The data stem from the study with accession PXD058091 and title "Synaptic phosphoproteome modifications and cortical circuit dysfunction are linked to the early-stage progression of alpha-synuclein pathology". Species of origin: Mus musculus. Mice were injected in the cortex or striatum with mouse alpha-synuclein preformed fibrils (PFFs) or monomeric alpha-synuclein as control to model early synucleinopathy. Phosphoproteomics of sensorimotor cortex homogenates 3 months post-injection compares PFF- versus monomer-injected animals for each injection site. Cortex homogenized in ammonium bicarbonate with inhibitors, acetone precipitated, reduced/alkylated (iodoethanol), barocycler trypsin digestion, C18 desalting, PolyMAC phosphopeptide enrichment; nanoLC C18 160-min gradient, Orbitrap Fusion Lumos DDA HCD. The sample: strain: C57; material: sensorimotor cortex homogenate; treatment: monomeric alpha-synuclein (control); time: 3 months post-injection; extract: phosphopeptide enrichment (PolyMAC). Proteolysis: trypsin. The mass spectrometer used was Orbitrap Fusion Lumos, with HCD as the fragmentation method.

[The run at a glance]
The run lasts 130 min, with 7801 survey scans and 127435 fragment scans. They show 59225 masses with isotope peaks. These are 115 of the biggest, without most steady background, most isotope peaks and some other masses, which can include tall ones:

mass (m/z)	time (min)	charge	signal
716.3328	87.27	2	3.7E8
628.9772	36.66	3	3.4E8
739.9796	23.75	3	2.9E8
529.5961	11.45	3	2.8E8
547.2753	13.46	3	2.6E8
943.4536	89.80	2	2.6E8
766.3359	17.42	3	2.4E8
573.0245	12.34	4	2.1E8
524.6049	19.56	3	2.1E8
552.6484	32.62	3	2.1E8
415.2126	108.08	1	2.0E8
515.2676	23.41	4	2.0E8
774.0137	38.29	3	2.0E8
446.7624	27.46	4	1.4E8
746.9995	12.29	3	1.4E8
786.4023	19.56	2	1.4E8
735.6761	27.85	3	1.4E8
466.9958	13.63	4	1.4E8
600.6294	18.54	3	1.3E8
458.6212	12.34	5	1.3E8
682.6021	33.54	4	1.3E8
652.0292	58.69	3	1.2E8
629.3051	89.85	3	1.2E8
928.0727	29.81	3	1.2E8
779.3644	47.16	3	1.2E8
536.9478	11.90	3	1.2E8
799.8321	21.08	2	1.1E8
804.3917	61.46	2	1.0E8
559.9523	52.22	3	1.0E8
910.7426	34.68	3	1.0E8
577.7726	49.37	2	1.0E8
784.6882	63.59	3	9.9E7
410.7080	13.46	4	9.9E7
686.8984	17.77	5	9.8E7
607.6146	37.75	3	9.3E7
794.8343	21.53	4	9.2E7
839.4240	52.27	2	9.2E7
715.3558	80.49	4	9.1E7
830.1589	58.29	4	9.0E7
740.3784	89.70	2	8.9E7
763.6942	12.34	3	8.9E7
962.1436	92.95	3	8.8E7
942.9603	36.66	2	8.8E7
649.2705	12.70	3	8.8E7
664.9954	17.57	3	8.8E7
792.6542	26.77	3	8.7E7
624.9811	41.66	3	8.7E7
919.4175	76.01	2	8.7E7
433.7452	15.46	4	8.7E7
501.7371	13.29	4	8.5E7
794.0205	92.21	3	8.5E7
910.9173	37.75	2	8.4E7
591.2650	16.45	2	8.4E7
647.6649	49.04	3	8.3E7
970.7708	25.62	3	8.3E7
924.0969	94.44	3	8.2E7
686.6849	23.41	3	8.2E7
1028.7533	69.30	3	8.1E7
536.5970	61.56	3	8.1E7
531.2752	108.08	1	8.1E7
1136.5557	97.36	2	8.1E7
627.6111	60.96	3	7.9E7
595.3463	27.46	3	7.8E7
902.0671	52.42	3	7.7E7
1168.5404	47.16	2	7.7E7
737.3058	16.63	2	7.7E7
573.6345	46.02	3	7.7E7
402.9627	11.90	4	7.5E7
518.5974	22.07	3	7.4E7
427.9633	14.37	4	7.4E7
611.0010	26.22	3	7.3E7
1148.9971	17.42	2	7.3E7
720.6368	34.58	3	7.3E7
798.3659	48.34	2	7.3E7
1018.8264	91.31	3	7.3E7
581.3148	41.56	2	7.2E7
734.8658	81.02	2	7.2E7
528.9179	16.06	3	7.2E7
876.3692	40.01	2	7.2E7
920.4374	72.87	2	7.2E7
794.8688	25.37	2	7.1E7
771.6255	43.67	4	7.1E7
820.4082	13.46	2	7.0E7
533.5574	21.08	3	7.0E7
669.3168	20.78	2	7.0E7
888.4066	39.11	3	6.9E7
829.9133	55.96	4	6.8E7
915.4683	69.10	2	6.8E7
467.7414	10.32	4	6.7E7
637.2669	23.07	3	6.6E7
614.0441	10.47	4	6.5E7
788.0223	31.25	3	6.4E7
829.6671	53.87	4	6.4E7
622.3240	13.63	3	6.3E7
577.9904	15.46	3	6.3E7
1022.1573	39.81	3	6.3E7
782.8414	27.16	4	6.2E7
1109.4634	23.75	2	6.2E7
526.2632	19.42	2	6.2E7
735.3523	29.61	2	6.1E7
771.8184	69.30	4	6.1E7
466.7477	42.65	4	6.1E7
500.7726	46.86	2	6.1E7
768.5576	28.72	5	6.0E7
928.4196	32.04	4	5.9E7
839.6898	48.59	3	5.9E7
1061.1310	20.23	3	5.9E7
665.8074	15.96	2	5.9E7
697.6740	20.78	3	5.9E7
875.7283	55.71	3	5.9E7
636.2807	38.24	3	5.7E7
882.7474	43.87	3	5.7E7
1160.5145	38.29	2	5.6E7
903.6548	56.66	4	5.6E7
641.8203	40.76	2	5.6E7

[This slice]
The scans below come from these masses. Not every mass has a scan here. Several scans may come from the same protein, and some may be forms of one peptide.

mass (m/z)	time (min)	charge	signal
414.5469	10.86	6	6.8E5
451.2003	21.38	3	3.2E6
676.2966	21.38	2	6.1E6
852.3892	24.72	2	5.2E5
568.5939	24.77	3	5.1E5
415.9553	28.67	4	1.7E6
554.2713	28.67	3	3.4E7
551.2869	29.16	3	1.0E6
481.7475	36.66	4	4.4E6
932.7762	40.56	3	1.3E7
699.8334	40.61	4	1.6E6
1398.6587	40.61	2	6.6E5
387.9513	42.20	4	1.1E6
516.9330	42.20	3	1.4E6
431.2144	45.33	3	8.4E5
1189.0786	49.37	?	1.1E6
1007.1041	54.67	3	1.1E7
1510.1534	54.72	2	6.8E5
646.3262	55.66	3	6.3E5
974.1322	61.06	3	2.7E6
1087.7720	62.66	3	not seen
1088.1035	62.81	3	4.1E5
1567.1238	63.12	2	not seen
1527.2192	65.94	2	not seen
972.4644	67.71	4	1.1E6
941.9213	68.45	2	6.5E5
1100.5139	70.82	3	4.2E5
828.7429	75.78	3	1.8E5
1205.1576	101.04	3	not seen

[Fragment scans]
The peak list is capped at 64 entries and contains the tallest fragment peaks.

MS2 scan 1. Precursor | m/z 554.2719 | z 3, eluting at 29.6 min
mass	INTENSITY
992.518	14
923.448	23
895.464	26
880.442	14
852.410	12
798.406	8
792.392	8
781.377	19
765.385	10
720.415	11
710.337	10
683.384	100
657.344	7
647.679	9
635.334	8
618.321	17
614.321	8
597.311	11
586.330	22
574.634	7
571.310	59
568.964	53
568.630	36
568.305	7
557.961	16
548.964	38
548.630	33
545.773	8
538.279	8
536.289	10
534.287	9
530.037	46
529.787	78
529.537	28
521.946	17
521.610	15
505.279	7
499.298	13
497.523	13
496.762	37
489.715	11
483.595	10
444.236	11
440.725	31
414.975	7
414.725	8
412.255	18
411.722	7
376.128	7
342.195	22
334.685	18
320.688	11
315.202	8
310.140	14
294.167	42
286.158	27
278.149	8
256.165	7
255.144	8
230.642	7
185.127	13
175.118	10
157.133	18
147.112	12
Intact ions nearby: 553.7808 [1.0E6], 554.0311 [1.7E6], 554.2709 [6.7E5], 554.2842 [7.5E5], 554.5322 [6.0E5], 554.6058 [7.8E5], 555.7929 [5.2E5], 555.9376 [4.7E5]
Identified fragments: 175.118 y1, 255.144 y2-NH3, 286.158 b5-H3PO4++, 294.167 b2, 310.140 PPD internal, 334.685 b6-H3PO4++, 342.195 y7++, 376.128 PPT[+79.9663] internal, 440.725 b8-H3PO4++, 489.715 b8++, 496.762 y10++, 499.298 y5, 521.610 parent-H3PO4+++, 521.946 parent-H3PO4+++ isotope, 538.279 y11-H3PO4++, 571.310 b5-H3PO4, 586.330 y6, 635.334 y13-H3PO4++, 683.384 y7, 781.377 y8-NH3, 798.406 y8, 880.442 b8-H3PO4, 895.464 y9, 992.518 y10
Call: RHPPT[+79.9663]PPDPSGGLPR (confidence 0.99)

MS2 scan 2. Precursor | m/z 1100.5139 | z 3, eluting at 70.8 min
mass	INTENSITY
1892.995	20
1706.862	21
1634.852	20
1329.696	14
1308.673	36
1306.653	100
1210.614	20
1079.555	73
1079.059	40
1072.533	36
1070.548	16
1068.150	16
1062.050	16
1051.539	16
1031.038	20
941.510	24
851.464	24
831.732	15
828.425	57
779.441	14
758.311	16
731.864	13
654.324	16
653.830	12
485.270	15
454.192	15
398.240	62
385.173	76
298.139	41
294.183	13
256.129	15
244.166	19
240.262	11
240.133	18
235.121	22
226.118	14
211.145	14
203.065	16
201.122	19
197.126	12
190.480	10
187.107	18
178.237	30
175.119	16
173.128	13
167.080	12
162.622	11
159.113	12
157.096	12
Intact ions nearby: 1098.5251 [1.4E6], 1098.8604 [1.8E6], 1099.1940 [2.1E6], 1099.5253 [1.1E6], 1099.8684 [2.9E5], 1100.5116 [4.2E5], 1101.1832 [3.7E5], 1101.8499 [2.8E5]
Identified fragments: 159.113 SV-CO internal, 173.128 SL-CO internal, 187.107 SV internal, 201.122 SL internal, 203.065 b2, 226.118 QP internal, 235.121 PH internal, 244.166 y2, 256.129 PAS internal, 298.139 b3-H2O, 385.173 b4-H2O, 398.240 y4, 485.270 y5, 653.830 y13++, 828.425 y9, 941.510 y10, 1070.548 y22-NH3++, 1072.533 y11, 1079.059 y22++, 1079.555 y22++ isotope, 1306.653 y13, 1634.852 y16
Call: DSLSVSSNDAS[+79.9663]PPASVASLQPHMIGAQSSPGPK (confidence 0.50); else DSLSVSS[+79.9663]NDASPPASVASLQPHMIGAQSSPGPK (confidence 0.15); else DSLSVS[+79.9663]SNDASPPASVASLQPHMIGAQSSPGPK (confidence 0.15); else DSLS[+79.9663]VSSNDASPPASVASLQPHMIGAQSSPGPK (confidence 0.10)
The peaks do not settle the modification site.

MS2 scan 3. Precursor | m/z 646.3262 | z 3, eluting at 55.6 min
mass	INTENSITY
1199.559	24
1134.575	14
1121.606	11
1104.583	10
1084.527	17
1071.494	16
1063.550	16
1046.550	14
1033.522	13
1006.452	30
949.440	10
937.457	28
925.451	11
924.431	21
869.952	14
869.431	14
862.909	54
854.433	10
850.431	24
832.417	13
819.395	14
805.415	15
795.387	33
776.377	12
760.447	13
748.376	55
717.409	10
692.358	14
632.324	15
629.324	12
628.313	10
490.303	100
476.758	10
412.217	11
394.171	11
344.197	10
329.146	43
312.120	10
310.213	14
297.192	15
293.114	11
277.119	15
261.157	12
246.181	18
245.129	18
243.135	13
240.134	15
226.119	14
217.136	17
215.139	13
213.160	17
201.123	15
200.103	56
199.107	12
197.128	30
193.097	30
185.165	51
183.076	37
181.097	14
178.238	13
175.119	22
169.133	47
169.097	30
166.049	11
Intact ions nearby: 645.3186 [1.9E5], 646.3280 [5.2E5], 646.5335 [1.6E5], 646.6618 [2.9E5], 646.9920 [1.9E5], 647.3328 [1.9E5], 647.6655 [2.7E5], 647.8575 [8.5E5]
Identified fragments: 183.076 b2-NH3, 197.128 y3++, 200.103 b2, 246.181 y2, 297.192 PAK internal, 312.120 b3-NH3, 329.146 b3, 344.197 PFV internal, 412.217 PAKD internal, 490.303 y4, 692.358 y6, 748.376 y14++, 776.377 y7-NH3, 832.417 y8-H2O, 850.431 y8, 869.431 y16++, 937.457 y9, 1084.527 y10, 1199.559 y11
Call: AQELPAKDFSGTSDPFVK (confidence 0.99)

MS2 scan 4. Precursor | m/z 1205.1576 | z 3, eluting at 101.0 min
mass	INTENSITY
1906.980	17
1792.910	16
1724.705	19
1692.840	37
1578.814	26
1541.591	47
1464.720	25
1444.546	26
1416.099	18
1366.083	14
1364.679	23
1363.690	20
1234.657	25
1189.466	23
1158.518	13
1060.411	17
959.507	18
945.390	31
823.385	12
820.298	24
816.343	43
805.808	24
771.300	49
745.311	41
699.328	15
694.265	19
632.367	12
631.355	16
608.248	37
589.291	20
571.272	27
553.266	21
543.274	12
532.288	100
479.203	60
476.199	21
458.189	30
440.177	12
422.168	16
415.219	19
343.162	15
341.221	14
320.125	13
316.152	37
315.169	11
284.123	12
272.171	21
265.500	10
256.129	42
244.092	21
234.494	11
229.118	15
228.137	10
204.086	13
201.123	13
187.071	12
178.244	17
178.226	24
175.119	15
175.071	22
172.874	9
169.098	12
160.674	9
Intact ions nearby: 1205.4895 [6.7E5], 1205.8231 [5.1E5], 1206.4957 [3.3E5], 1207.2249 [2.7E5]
Identified fragments: 175.071 b2, 175.119 y1, 187.071 EG internal, 201.123 SL internal, 229.118 DL internal, 256.129 b3-H2O, 315.169 NSL internal, 316.152 SDL internal, 343.162 b4-H2O, 415.219 VSDL internal, 458.189 b5-H2O, 476.199 b5, 479.203 y4, 571.272 b6-H2O, 589.291 b6, 608.248 y5, 694.265 y12-H3PO4++, 745.311 y6, 771.300 y14-H3PO4++, 816.343 y7, 820.298 y14++, 945.390 y8, 1060.411 y9, 1189.466 y10, 1444.546 y13-H3PO4, 1541.591 y14-H3PO4
Call: SSVSDLVNSLTSEMLMLS[+79.9663]PGS[+79.9663]EEDEAHEGC[+57.0215]SR (confidence 0.70); else SSVSDLVNS[+79.9663]LTSEMLMLSPGS[+79.9663]EEDEAHEGC[+57.0215]SR (confidence 0.10); else SSVSDLVNSLTS[+79.9663]EMLMLSPGS[+79.9663]EEDEAHEGC[+57.0215]SR (confidence 0.05); else something unlisted (confidence 0.15)
The peaks do not settle the modification site.

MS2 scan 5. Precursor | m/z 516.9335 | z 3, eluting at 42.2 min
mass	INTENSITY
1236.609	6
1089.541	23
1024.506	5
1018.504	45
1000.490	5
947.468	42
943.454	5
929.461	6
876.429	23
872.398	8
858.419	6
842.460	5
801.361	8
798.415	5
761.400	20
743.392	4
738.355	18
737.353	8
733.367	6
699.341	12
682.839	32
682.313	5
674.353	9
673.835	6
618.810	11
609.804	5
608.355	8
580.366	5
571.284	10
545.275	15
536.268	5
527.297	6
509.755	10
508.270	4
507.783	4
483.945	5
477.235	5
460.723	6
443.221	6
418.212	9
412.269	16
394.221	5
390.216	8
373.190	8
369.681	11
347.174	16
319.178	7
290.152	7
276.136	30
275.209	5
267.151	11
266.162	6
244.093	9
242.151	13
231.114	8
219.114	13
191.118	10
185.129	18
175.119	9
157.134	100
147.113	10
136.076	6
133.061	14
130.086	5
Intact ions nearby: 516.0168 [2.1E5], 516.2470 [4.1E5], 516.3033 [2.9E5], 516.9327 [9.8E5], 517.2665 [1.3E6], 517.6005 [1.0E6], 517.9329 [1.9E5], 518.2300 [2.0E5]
Identified fragments: 130.086 y1-NH3, 147.113 y1, 157.134 a2, 185.129 b2, 191.118 AF-CO internal, 219.114 AF internal, 242.151 b3, 266.162 HK internal, 275.209 y2, 276.136 GAF internal, 290.152 AFA internal, 347.174 GAFA internal, 412.269 y3, 509.755 y9++, 527.297 y4, 536.268 y10-H2O++, 545.275 y10++, 609.804 y11-H2O++, 618.810 y11++, 673.835 y13-H2O++, 682.839 y13++, 743.392 y6-H2O, 761.400 y6, 858.419 y7-H2O, 876.429 y7, 929.461 y8-H2O, 947.468 y8, 1000.490 y9-H2O, 1018.504 y9, 1089.541 y10, 1236.609 y11
Call: AIGAFAAADSFDHKK (confidence 0.99)

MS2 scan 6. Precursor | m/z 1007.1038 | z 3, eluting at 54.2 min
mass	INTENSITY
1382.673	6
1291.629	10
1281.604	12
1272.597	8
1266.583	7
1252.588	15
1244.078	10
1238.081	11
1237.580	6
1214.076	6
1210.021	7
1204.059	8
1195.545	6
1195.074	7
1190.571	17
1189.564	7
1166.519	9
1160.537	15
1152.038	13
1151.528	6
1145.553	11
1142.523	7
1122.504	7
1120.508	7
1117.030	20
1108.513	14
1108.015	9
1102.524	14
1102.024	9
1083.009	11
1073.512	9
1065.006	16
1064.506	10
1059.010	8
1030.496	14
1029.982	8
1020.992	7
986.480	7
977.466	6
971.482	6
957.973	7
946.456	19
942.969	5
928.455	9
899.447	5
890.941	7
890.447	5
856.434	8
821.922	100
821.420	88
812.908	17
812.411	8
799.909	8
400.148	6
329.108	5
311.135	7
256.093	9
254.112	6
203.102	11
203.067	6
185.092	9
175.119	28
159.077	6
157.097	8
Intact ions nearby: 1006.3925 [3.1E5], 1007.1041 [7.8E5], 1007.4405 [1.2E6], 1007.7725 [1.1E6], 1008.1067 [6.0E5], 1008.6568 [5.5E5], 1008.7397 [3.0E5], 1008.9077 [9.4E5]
Identified fragments: 157.097 PS-CO internal, 159.077 b2, 175.119 y1, 185.092 PS internal, 203.067 SD internal, 256.093 b3-H2O, 400.148 b5-H2O, 812.411 y13-H2O++, 812.908 y13-NH3++, 821.420 y13++, 821.922 y13++ isotope, 899.447 y15-H3PO4++, 928.455 y7-H2O, 942.969 y16-H3PO4++, 946.456 y7, 986.480 y17-H3PO4++, 1073.512 y19-H3PO4++, 1117.030 y20-H3PO4++, 1122.504 y19++, 1160.537 y21-H3PO4++, 1190.571 y9, 1204.059 y22-H3PO4++, 1252.588 y23-H3PO4++, 1291.629 y10
Call: ASDSGPSSSSSSSSS[+79.9663]PPRTPFPYITC[+57.0215]HR (confidence 0.80); else ASDSGPSSSSSSSS[+79.9663]SPPRTPFPYITC[+57.0215]HR (confidence 0.15)
The peaks do not settle the modification site.

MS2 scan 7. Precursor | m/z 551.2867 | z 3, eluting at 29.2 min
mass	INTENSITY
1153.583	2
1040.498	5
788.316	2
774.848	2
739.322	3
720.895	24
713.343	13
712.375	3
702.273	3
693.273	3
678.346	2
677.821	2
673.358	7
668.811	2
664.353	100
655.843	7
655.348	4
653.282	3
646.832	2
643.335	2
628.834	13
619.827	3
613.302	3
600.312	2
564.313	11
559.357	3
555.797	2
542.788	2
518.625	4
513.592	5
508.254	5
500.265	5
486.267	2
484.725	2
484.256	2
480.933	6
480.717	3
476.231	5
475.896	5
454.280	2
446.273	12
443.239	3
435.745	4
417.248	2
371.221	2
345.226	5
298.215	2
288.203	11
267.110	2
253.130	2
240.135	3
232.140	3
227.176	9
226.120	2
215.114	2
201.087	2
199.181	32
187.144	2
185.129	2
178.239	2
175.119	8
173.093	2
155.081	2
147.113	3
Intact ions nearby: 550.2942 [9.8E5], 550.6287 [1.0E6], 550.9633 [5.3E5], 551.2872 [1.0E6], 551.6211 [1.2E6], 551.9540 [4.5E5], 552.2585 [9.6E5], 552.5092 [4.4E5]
Identified fragments: 173.093 AE-CO internal, 175.119 y1, 185.129 IA internal, 199.181 a2, 201.087 AE internal, 227.176 b2, 288.203 y2, 298.215 b3, 371.221 y6-H3PO4++, 417.248 y3, 435.745 y7-H3PO4++, 475.896 y11+++, 476.231 y11+++ isotope, 484.725 y7++, 486.267 y4-H3PO4, 500.265 y8-H3PO4++, 513.592 y12+++, 518.625 parent-H3PO4+++, 564.313 y9-H3PO4++, 613.302 y9++, 628.834 y10-H3PO4++, 664.353 y11-H3PO4++, 668.811 y10-H2O++, 677.821 y10++, 713.343 y11++, 720.895 y12-H3PO4++
Call: IIAEKEERVS[+79.9663]ELR (confidence 0.99)

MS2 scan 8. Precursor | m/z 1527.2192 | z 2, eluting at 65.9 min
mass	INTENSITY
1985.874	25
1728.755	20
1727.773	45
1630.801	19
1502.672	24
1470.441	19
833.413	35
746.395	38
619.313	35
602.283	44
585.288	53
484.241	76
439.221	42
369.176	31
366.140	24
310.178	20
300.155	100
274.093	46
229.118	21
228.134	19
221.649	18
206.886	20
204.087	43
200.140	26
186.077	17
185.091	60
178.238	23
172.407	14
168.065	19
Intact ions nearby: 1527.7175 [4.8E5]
Identified fragments: 185.091 y2-H2O, 200.140 a2, 228.134 b2, 229.118 VE internal, 300.155 y3, 310.178 b3-NH3, 369.176 y4-H2O, 439.221 b4-NH3, 484.241 y5, 585.288 y6, 602.283 b5-NH3, 619.313 b5, 1502.672 y14, 1727.773 y17
Call: QVVEYYASQGISPGAPRPST[+79.9663]PAMTPSPSP with an M+1 precursor (confidence 0.65); else QVVEYYASQGISPGAPRPS[+79.9663]TPAMTPSPSP with an M+1 precursor (confidence 0.20); else something unlisted (confidence 0.15)
The peaks do not settle the modification site.

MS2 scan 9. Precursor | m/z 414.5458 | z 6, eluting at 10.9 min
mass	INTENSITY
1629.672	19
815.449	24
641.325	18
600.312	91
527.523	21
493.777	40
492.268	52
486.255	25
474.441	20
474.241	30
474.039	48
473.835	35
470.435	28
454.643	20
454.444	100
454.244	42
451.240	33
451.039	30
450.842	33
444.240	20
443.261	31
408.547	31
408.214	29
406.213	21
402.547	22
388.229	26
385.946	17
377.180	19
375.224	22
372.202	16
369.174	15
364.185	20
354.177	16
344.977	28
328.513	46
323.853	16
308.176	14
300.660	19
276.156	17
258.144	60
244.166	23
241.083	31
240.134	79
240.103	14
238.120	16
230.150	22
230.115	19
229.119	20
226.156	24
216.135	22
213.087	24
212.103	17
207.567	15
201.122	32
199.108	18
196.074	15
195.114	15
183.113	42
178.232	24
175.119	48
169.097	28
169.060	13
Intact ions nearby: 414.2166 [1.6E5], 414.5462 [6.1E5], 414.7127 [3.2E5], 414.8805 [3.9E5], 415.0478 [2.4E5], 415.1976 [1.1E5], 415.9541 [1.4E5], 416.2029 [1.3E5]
Identified fragments: no ion series assigned
Call: no peptide assigned

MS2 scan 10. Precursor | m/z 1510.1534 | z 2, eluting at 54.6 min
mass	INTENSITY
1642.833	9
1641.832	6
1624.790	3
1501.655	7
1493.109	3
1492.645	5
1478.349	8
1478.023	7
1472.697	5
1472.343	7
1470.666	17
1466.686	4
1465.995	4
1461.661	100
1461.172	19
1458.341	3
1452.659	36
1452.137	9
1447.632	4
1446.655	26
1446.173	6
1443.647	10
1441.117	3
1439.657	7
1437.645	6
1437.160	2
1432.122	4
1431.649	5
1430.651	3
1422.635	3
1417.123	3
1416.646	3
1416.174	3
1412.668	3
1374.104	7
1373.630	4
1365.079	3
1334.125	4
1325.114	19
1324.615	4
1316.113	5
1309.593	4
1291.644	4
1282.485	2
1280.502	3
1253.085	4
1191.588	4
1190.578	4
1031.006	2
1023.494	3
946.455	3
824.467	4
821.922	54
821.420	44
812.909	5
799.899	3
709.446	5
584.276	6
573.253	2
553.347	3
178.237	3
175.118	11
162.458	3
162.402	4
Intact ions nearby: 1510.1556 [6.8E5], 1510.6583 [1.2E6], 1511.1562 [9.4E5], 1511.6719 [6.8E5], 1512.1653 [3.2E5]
Identified fragments: 175.118 y1, 573.253 y4, 946.455 y7, 1190.578 y9, 1191.588 y9 isotope, 1280.502 b15-H3PO4, 1324.615 y25-H3PO4++, 1365.079 y25-NH3++, 1374.104 b27-H3PO4++, 1461.172 parent-H3PO4++, 1624.790 y13-NH3, 1641.832 y13, 1642.833 y13 isotope
Call: ASDSGPSSSSSSSSS[+79.9663]PPRTPFPYITC[+57.0215]HR (confidence 0.50); else ASDS[+79.9663]GPSSSSSSSSSPPRTPFPYITC[+57.0215]HR (confidence 0.10); else something unlisted (confidence 0.40)
The peaks do not settle the modification site.

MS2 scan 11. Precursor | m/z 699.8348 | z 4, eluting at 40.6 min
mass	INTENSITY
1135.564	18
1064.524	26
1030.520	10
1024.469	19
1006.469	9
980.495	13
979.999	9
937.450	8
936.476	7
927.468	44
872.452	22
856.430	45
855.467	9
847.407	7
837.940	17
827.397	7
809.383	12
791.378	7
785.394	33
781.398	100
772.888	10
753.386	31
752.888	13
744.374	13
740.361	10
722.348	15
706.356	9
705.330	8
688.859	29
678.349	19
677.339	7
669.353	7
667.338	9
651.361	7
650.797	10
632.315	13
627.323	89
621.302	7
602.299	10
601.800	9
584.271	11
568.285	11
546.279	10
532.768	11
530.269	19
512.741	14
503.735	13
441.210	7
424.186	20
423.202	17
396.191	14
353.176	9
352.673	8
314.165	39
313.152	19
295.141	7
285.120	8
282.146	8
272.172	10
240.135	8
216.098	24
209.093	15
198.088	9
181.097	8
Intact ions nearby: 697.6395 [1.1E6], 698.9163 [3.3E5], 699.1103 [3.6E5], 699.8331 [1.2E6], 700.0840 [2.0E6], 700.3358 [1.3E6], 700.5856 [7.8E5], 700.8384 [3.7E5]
Identified fragments: 198.088 SQ-H2O internal, 209.093 b2-NH3, 216.098 SQ internal, 272.172 y2, 295.141 b3-H2O, 313.152 b3, 314.165 y6++, 423.202 b4-H2O, 424.186 b4-NH3, 441.210 b4, 530.269 y5, 532.768 y11++, 568.285 y12++, 621.302 b6-H2O, 627.323 y6, 632.315 y13++, 688.859 y14++, 722.348 b7-H2O, 740.361 b7, 744.374 y15-NH3++, 752.888 y15++, 772.888 y16-NH3++, 781.398 y16++, 785.394 y8, 809.383 b8-H2O, 827.397 b8, 837.940 y17++, 856.430 y9, 872.452 y18-H3PO4++, 927.468 y10, 936.476 y19-H3PO4++, 979.999 y20-H3PO4++, 980.495 y20-H3PO4++ isotope, 1006.469 b19++, 1024.469 b10-H3PO4, 1030.520 y21-H3PO4++, 1064.524 y11, 1135.564 y12
Call: QPSQPTTSQS[+79.9663]LGQLQAHAASAPGSNPR (confidence 0.90); else QPSQPTTS[+79.9663]QSLGQLQAHAASAPGSNPR (confidence 0.10)
The peaks do not settle the modification site.

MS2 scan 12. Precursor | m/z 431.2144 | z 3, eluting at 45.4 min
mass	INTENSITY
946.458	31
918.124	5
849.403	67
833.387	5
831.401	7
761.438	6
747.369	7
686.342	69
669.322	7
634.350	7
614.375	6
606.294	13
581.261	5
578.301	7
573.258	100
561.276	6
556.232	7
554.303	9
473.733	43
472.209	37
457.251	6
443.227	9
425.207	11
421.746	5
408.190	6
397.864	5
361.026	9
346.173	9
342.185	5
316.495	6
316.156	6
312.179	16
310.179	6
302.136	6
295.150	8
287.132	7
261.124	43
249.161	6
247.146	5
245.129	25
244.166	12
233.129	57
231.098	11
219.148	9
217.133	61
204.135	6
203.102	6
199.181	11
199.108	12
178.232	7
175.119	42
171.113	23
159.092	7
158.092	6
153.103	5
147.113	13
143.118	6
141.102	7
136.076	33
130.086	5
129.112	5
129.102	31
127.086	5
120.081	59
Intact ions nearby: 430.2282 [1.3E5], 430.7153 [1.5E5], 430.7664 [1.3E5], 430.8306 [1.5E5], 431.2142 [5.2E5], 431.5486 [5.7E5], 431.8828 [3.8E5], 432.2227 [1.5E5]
Identified fragments: 120.081 imm. F, 129.112 imm. R, 136.076 imm. Y, 158.092 y1-NH3, 171.113 a2, 175.119 y1, 199.108 b2, 217.133 PF-CO internal, 233.129 PY-CO internal, 245.129 PF internal, 261.124 PY internal, 287.132 y4++, 295.150 y2-NH3, 312.179 y2, 316.156 y7+++, 346.173 b3, 408.190 FPY internal, 425.207 y6++, 443.227 b4, 472.209 y3, 473.733 y7++, 556.232 y4-NH3, 573.258 y4, 578.301 a5, 606.294 b5, 669.322 y5-NH3, 686.342 y5, 831.401 y6-H2O, 849.403 y6, 946.458 y7
Call: TPFPYITC[+57.0215]HR (confidence 0.99)

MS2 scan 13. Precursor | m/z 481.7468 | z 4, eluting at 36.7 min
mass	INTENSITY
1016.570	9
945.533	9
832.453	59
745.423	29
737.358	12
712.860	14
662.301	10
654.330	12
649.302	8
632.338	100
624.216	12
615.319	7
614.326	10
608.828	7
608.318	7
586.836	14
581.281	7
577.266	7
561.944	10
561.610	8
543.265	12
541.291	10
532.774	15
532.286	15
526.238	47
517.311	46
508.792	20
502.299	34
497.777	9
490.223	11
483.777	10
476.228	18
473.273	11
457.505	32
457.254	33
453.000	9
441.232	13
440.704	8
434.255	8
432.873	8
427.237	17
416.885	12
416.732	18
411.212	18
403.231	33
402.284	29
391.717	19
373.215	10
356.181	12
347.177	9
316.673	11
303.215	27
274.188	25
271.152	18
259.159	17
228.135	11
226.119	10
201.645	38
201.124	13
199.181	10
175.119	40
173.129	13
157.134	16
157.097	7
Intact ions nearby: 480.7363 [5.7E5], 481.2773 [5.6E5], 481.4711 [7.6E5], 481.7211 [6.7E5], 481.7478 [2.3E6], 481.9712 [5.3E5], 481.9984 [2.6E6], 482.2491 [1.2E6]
Identified fragments: 175.119 y1, 316.673 b6++, 373.215 b7++, 416.732 b8++, 457.254 parent-H3PO4++++, 457.505 parent-H3PO4++++ isotope, 541.291 y9-H3PO4++, 614.326 b6-H2O, 615.319 b6-NH3, 632.338 b6, 737.358 b13++, 745.423 b7, 832.453 b8
Call: M[+15.9949]KSVGILSPSYT[+79.9663]LLYR (confidence 0.30); else M[+15.9949]KSVGILSPSY[+79.9663]TLLYR (confidence 0.30); else M[+15.9949]KSVGILSPS[+79.9663]YTLLYR (confidence 0.20); else something unlisted (confidence 0.20)
The peaks do not settle the modification site.

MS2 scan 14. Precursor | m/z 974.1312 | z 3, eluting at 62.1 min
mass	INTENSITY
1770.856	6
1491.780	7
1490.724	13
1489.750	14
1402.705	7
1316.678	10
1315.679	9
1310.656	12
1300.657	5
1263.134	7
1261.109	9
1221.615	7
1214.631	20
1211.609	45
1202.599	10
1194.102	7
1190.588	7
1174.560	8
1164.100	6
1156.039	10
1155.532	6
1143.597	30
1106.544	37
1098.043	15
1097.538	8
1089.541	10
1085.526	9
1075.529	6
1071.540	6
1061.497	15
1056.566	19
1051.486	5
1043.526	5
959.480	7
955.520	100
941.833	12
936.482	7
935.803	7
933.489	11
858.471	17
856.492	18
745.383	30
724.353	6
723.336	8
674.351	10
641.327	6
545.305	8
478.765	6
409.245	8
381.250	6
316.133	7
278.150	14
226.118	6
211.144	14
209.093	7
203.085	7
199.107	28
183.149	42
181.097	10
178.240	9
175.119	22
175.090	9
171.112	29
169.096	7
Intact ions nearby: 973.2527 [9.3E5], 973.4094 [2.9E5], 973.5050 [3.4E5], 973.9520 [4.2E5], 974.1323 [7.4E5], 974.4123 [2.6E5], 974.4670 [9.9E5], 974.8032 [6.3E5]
Identified fragments: 169.096 AP internal, 171.112 PT-CO internal, 175.090 a2, 175.119 y1, 181.097 PT-H2O internal, 183.149 PI-CO internal, 199.107 PT internal, 203.085 b2, 211.144 PI internal, 409.245 PTPI internal, 545.305 y4, 674.351 y5, 745.383 y6, 858.471 y7, 955.520 y8, 1056.566 y9, 1106.544 y21-H3PO4++, 1143.597 y10, 1155.532 y21++, 1156.039 y21++ isotope, 1211.609 y23-H3PO4++, 1214.631 y11, 1310.656 y25-H3PO4++, 1315.679 y12, 1316.678 y12 isotope, 1402.705 y13, 1489.750 y14, 1770.856 y17-H2O
Call: MAPTPIPTRS[+79.9663]PSDSSTASTPIAEQIER (confidence 0.70); else MAPTPIPTRSPS[+79.9663]DSSTASTPIAEQIER (confidence 0.15); else MAPTPIPT[+79.9663]RSPSDSSTASTPIAEQIER (confidence 0.05)
The peaks do not settle the modification site.

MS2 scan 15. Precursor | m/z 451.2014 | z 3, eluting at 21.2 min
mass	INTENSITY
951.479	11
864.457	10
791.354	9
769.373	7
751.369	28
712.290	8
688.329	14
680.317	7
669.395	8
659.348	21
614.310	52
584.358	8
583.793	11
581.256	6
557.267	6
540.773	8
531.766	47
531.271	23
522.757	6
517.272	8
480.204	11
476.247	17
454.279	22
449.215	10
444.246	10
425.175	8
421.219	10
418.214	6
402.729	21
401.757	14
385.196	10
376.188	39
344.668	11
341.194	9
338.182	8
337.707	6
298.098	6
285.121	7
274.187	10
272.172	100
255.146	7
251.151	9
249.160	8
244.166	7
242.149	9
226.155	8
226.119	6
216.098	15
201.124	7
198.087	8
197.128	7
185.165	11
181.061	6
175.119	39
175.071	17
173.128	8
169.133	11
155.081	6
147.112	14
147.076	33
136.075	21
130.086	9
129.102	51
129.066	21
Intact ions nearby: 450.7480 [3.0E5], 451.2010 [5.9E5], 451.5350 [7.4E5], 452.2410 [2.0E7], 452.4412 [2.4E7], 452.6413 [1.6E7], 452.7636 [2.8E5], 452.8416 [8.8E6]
Identified fragments: 147.076 a2, 173.128 SL-CO internal, 175.071 b2, 175.119 y1, 198.087 SQ-H2O internal, 201.124 SL internal, 216.098 SQ internal, 251.151 LH internal, 255.146 y2-NH3, 272.172 y2, 285.121 b3-H2O, 298.098 HC[+57.0215] internal, 338.182 SLH internal, 341.194 y3-H3PO4, 376.188 y6-H3PO4++, 425.175 y6++, 454.279 y4-H3PO4, 476.247 y8-H3PO4++, 583.793 y10-H3PO4++, 614.310 y5-H3PO4, 712.290 y5, 751.369 y6-H3PO4, 864.457 y7-H3PO4, 951.479 y8-H3PO4
Call: SSQSLHC[+57.0215]LS[+79.9663]PR (confidence 0.99)

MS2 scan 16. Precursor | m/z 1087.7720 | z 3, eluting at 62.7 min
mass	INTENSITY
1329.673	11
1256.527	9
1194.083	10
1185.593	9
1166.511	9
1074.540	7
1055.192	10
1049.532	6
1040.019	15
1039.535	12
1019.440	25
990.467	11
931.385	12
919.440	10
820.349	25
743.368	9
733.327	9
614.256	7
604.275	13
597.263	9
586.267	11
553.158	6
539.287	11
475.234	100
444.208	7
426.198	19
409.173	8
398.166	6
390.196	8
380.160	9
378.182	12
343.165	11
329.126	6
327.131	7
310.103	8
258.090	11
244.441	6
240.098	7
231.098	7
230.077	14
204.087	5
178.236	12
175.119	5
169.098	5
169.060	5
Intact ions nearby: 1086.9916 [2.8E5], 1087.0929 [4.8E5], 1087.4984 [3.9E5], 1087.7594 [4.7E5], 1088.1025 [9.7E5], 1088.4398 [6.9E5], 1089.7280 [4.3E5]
Identified fragments: 169.060 b2-H2O, 258.090 PC[+57.0215] internal, 329.126 PC[+57.0215]A internal, 378.182 y3, 398.166 b4-H2O, 475.234 y4, 586.267 y5-H2O, 597.263 b6-H2O, 604.275 y5, 733.327 y6, 820.349 y7, 931.385 y8-NH3, 1019.440 y9, 1166.511 y10
Call: EGTQQAS[+79.9663]EGYFSQSQEEEFAQSEEPC[+57.0215]AK (confidence 0.25); else EGTQQASEGYFS[+79.9663]QSQEEEFAQSEEPC[+57.0215]AK (confidence 0.25); else EGTQQASEGYFSQS[+79.9663]QEEEFAQSEEPC[+57.0215]AK (confidence 0.20); else EGT[+79.9663]QQASEGYFSQSQEEEFAQSEEPC[+57.0215]AK (confidence 0.10); else something unlisted (confidence 0.20)
The peaks do not settle the modification site.

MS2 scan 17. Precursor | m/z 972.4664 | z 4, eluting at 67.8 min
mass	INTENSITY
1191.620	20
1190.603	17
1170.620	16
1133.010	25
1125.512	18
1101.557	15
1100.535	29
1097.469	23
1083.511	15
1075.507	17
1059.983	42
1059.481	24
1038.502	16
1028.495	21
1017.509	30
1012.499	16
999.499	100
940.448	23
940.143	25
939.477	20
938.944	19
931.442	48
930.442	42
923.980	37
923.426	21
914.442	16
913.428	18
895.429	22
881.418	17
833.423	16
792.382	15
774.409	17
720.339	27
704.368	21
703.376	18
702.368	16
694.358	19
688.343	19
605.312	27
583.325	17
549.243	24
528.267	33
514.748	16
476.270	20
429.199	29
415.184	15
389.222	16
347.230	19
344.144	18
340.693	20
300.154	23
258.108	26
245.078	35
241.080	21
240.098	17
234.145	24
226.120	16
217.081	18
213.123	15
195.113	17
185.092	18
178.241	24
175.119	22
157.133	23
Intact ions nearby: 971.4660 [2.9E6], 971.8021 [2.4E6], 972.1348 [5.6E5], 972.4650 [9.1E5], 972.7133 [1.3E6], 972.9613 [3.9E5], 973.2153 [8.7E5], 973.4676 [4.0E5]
Identified fragments: 157.133 a2, 234.145 y2, 300.154 b3, 344.144 DEV internal, 347.230 y3, 429.199 b4, 476.270 y4, 528.267 b5, 549.243 y9++, 583.325 PPPPPP internal, 605.312 y5, 720.339 y6, 833.423 y7, 913.428 b9-H2O, 931.442 b9, 999.499 y9-H3PO4, 1028.495 b10, 1097.469 y9, 1100.535 y10-H3PO4
Call: ALDEVTSSQPPPPPPPPPPTQEAQETTPS[+79.9663]LDEELSK (confidence 0.85); else something unlisted (confidence 0.15)

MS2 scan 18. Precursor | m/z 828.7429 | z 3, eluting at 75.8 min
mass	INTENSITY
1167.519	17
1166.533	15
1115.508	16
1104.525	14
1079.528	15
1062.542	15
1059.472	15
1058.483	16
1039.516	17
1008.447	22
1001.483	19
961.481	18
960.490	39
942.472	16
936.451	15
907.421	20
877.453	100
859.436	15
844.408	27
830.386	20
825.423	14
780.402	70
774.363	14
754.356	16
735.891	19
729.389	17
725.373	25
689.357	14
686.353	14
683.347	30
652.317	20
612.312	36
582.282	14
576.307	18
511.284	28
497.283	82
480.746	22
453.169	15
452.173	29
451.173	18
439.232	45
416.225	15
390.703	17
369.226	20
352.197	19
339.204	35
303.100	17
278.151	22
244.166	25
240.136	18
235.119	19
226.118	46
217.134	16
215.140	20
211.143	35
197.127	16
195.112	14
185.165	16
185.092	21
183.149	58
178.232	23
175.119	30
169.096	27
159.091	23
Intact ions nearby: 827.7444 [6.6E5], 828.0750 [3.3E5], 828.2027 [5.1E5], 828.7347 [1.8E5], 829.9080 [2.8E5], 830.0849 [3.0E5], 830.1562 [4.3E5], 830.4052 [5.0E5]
Identified fragments: no ion series assigned
Call: unidentified

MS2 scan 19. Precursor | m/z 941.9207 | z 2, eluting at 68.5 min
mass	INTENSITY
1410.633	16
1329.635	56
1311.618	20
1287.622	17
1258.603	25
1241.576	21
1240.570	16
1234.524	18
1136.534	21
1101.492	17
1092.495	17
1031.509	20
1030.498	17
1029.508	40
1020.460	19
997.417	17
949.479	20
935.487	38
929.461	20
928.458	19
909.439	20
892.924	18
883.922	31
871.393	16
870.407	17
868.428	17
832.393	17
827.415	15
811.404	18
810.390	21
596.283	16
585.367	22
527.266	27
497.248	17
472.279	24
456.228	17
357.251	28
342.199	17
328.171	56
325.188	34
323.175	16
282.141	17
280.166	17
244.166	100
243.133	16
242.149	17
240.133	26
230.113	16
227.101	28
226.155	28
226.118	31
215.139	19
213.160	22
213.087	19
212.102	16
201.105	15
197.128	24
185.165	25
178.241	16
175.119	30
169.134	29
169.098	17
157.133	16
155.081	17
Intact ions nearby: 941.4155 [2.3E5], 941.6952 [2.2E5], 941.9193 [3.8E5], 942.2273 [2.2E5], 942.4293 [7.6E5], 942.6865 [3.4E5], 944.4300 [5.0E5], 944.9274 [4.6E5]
Identified fragments: 201.105 a2, 226.155 y2-H2O, 244.166 y2, 325.188 PVQ internal, 328.171 b3, 357.251 y3, 456.228 b4, 472.279 y4, 527.266 b5, 585.367 y5, 596.283 b6-H3PO4, 827.415 y15-H3PO4++, 1258.603 y11-H3PO4, 1329.635 y12-H3PO4
Call: MPVQAS[+79.9663]SC[+57.0215]EEVLDLPK (confidence 0.65); else MPVQASS[+79.9663]C[+57.0215]EEVLDLPK (confidence 0.35)
The peaks do not settle the modification site.

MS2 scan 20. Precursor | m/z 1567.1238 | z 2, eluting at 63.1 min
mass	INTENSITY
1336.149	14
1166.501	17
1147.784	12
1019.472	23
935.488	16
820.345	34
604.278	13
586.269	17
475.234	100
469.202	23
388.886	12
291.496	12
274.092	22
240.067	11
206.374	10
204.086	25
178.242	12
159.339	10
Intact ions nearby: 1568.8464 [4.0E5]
Identified fragments: 469.202 b5-H2O, 475.234 y4, 586.269 y5-H2O, 604.278 y5, 820.345 y7, 1166.501 y10
Call: EGTQASEGYFSQS[+79.9663]QEEEFAQSEEPC[+57.0215]AK (confidence 0.20); else EGTQASEGYFS[+79.9663]QSQEEEFAQSEEPC[+57.0215]AK (confidence 0.15); else EGT[+79.9663]QASEGYFSQSQEEEFAQSEEPC[+57.0215]AK (confidence 0.10); else EGTQAS[+79.9663]EGYFSQSQEEEFAQSEEPC[+57.0215]AK (confidence 0.10); else something unlisted (confidence 0.45)
The peaks do not settle the modification site.

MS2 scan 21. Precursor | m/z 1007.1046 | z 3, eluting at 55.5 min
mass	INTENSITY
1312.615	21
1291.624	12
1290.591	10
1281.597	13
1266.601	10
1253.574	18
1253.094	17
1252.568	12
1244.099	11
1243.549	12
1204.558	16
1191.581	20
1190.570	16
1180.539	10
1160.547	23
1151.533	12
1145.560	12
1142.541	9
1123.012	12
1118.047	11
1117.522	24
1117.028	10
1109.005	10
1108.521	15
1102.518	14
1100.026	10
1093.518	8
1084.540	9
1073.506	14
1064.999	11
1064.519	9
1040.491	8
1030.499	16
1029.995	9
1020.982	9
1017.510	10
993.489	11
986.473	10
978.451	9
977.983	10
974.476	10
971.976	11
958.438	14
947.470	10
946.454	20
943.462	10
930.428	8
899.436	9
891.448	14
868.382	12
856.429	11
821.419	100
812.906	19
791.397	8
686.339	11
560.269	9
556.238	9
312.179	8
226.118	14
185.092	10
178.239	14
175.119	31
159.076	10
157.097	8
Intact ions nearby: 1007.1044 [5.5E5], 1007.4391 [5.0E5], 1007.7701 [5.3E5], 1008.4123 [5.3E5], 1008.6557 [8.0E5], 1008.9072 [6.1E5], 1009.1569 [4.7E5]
Compared with scan 12, this peptide measures about 1727.67 Da heavier. Shared peaks include that scan's y1, y2, y5 and y7.
Identified fragments: 159.076 b2, 175.119 y1, 312.179 y2, 686.339 y5, 812.906 y13-NH3++, 821.419 y13++, 946.454 y7, 986.473 y17-H3PO4++, 1029.995 y18-H3PO4++, 1030.499 y18-H3PO4++ isotope, 1073.506 y19-H3PO4++, 1093.518 y8, 1117.028 y20-H3PO4++, 1117.522 y20-H3PO4++ isotope, 1160.547 y21-H3PO4++, 1190.570 y9, 1191.581 y9 isotope, 1291.624 y10
Call: ASDSGPSSSSSSSSS[+79.9663]PPRTPFPYITC[+57.0215]HR (confidence 0.80); else ASDSGPSSSSSSSS[+79.9663]SPPRTPFPYITC[+57.0215]HR (confidence 0.10)
The peaks do not settle the modification site.

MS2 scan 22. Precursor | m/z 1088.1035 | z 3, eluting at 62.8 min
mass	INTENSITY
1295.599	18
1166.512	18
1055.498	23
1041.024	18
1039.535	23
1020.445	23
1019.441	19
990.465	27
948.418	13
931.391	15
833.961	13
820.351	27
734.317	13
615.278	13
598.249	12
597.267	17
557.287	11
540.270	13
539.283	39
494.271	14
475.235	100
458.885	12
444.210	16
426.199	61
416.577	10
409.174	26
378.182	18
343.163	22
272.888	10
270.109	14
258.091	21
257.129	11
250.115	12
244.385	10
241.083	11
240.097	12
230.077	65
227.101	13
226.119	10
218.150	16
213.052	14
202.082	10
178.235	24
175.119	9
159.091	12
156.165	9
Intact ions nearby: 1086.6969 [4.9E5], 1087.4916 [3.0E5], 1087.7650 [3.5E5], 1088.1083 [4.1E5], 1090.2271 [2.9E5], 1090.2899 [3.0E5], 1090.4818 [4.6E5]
Identified fragments: 218.150 y2, 270.109 b3-H2O, 378.182 y3, 475.235 y4, 597.267 b6-H2O, 598.249 b6-NH3, 615.278 b6, 820.351 y7, 931.391 y8-NH3, 948.418 y8, 1019.441 y9, 1020.445 y9 isotope, 1166.512 y10
Call: EGTQQASEGYFS[+79.9663]QSQEEEFAQSEEPC[+57.0215]AK with an M+1 precursor (confidence 0.30); else EGTQQASEGYFSQS[+79.9663]QEEEFAQSEEPC[+57.0215]AK with an M+1 precursor (confidence 0.25); else EGTQQASEGY[+79.9663]FSQSQEEEFAQSEEPC[+57.0215]AK with an M+1 precursor (confidence 0.20); else EGTQQAS[+79.9663]EGYFSQSQEEEFAQSEEPC[+57.0215]AK with an M+1 precursor (confidence 0.10); else something unlisted (confidence 0.15)
The peaks do not settle the modification site.

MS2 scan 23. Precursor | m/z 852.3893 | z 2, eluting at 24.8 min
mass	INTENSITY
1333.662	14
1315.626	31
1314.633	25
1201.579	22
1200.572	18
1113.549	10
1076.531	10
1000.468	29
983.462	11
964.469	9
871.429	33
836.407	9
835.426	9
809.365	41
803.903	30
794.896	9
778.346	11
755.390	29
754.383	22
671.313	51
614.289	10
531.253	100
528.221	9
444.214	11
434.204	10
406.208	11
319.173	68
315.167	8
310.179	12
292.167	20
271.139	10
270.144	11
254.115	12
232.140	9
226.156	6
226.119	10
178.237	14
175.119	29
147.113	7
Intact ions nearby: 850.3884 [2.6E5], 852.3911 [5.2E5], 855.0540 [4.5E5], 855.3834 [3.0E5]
Identified fragments: 175.119 y1, 232.140 y2, 292.167 b2, 315.167 NSL internal, 319.173 y3, 406.208 b3, 434.204 y4, 531.253 y5, 614.289 y6-H3PO4, 671.313 y7-H3PO4, 836.407 b7, 871.429 y9-H3PO4, 1000.468 y10-H3PO4, 1113.549 y11-H3PO4, 1314.633 y13-H3PO4, 1315.626 y13-H3PO4 isotope
Call: YKNSLETVGT[+79.9663]PDSGR (confidence 0.99)

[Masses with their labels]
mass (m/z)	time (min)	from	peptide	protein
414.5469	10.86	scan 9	no label	-
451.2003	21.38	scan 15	SSQSLHC[+57.0215]LS[+79.9663]PR	Cpne6
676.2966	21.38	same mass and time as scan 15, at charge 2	SSQSLHC[+57.0215]LS[+79.9663]PR	Cpne6
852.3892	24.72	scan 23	YKNSLETVGT[+79.9663]PDSGR	Syt7 (or a close relative)
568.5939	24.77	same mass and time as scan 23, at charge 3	YKNSLETVGT[+79.9663]PDSGR	Syt7 (or a close relative)
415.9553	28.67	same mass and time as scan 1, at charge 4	RHPPT[+79.9663]PPDPSGGLPR	Gabbr1
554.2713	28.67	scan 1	RHPPT[+79.9663]PPDPSGGLPR	Gabbr1
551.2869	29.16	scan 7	IIAEKEERVS[+79.9663]ELR	Gabbr1
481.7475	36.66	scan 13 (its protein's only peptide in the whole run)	M[+15.9949]KSVGILSPSYT[+79.9663]LLYR (only a guess)	Dennd11, if the peptide is right (rests on one peptide)
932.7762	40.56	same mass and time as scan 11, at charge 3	QPSQPTTSQS[+79.9663]LGQLQAHAASAPGSNPR (site uncertain)	Syt7 (or a close relative)
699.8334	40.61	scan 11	QPSQPTTSQS[+79.9663]LGQLQAHAASAPGSNPR (site uncertain)	Syt7 (or a close relative)
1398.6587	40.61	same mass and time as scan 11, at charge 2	QPSQPTTSQS[+79.9663]LGQLQAHAASAPGSNPR (site uncertain)	Syt7 (or a close relative)
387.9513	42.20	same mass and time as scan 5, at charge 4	AIGAFAAADSFDHKK	Pvalb
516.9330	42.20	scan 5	AIGAFAAADSFDHKK	Pvalb
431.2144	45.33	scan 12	TPFPYITC[+57.0215]HR	Dbn1
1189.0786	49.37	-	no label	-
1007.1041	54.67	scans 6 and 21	ASDSGPSSSSSSSSS[+79.9663]PPRTPFPYITC[+57.0215]HR (site uncertain)	Dbn1
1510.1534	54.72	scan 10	ASDSGPSSSSSSSSS[+79.9663]PPRTPFPYITC[+57.0215]HR (uncertain)	Dbn1, if the peptide is right
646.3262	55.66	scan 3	AQELPAKDFSGTSDPFVK	Syt7 (or a close relative)
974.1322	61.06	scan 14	MAPTPIPTRS[+79.9663]PSDSSTASTPIAEQIER (site uncertain)	Dbn1
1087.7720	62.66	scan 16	EGTQQAS[+79.9663]EGYFSQSQEEEFAQSEEPC[+57.0215]AK (only a guess)	a variant or close relative of Dbn1, if the peptide is right
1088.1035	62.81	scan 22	EGTQQASEGYFS[+79.9663]QSQEEEFAQSEEPC[+57.0215]AK with an M+1 precursor (site uncertain)	a variant or close relative of Dbn1
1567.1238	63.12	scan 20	EGTQASEGYFSQS[+79.9663]QEEEFAQSEEPC[+57.0215]AK (only a guess)	Dbn1, if the peptide is right
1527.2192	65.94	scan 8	QVVEYYASQGISPGAPRPST[+79.9663]PAMTPSPSP with an M+1 precursor (site uncertain)	Cpne6
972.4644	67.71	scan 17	ALDEVTSSQPPPPPPPPPPTQEAQETTPS[+79.9663]LDEELSK	Dbn1
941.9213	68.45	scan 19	MPVQAS[+79.9663]SC[+57.0215]EEVLDLPK (site uncertain)	Chat
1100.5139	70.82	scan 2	DSLSVSSNDAS[+79.9663]PPASVASLQPHMIGAQSSPGPK (site uncertain)	Trio
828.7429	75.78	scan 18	no label	-
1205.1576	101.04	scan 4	SSVSDLVNSLTSEMLMLS[+79.9663]PGS[+79.9663]EEDEAHEGC[+57.0215]SR (site uncertain)	Syt7 (or a close relative)

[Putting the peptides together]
- Scans 1 and 7: 2 peptides of Gamma-aminobutyric acid type B receptor subunit 1 (Gabbr1, Q9WV18). These scans cover residues 900-912 and 925-939 of its 960 residues.
- Scans 3, 4, 11 and 23: 4 peptides of Isoform 4 of Synaptotagmin-7 (Syt7, Q9R0N7-4). These scans cover residues 49-63, 120-146, 266-297 and 323-340 of its 567 residues. Each could also come from a close relative.
- Scans 6, 12, 14, 17, 21 and 22: 5 peptides of Drebrin (Dbn1, Q9QXS6) or of its close relatives. Scans 10, 16 and 20 may belong here too.
- Scans 8 and 15: 2 peptides of Copine-6 (Cpne6, Q9Z140). These scans cover residues 322-332 and 529-557 of its 557 residues.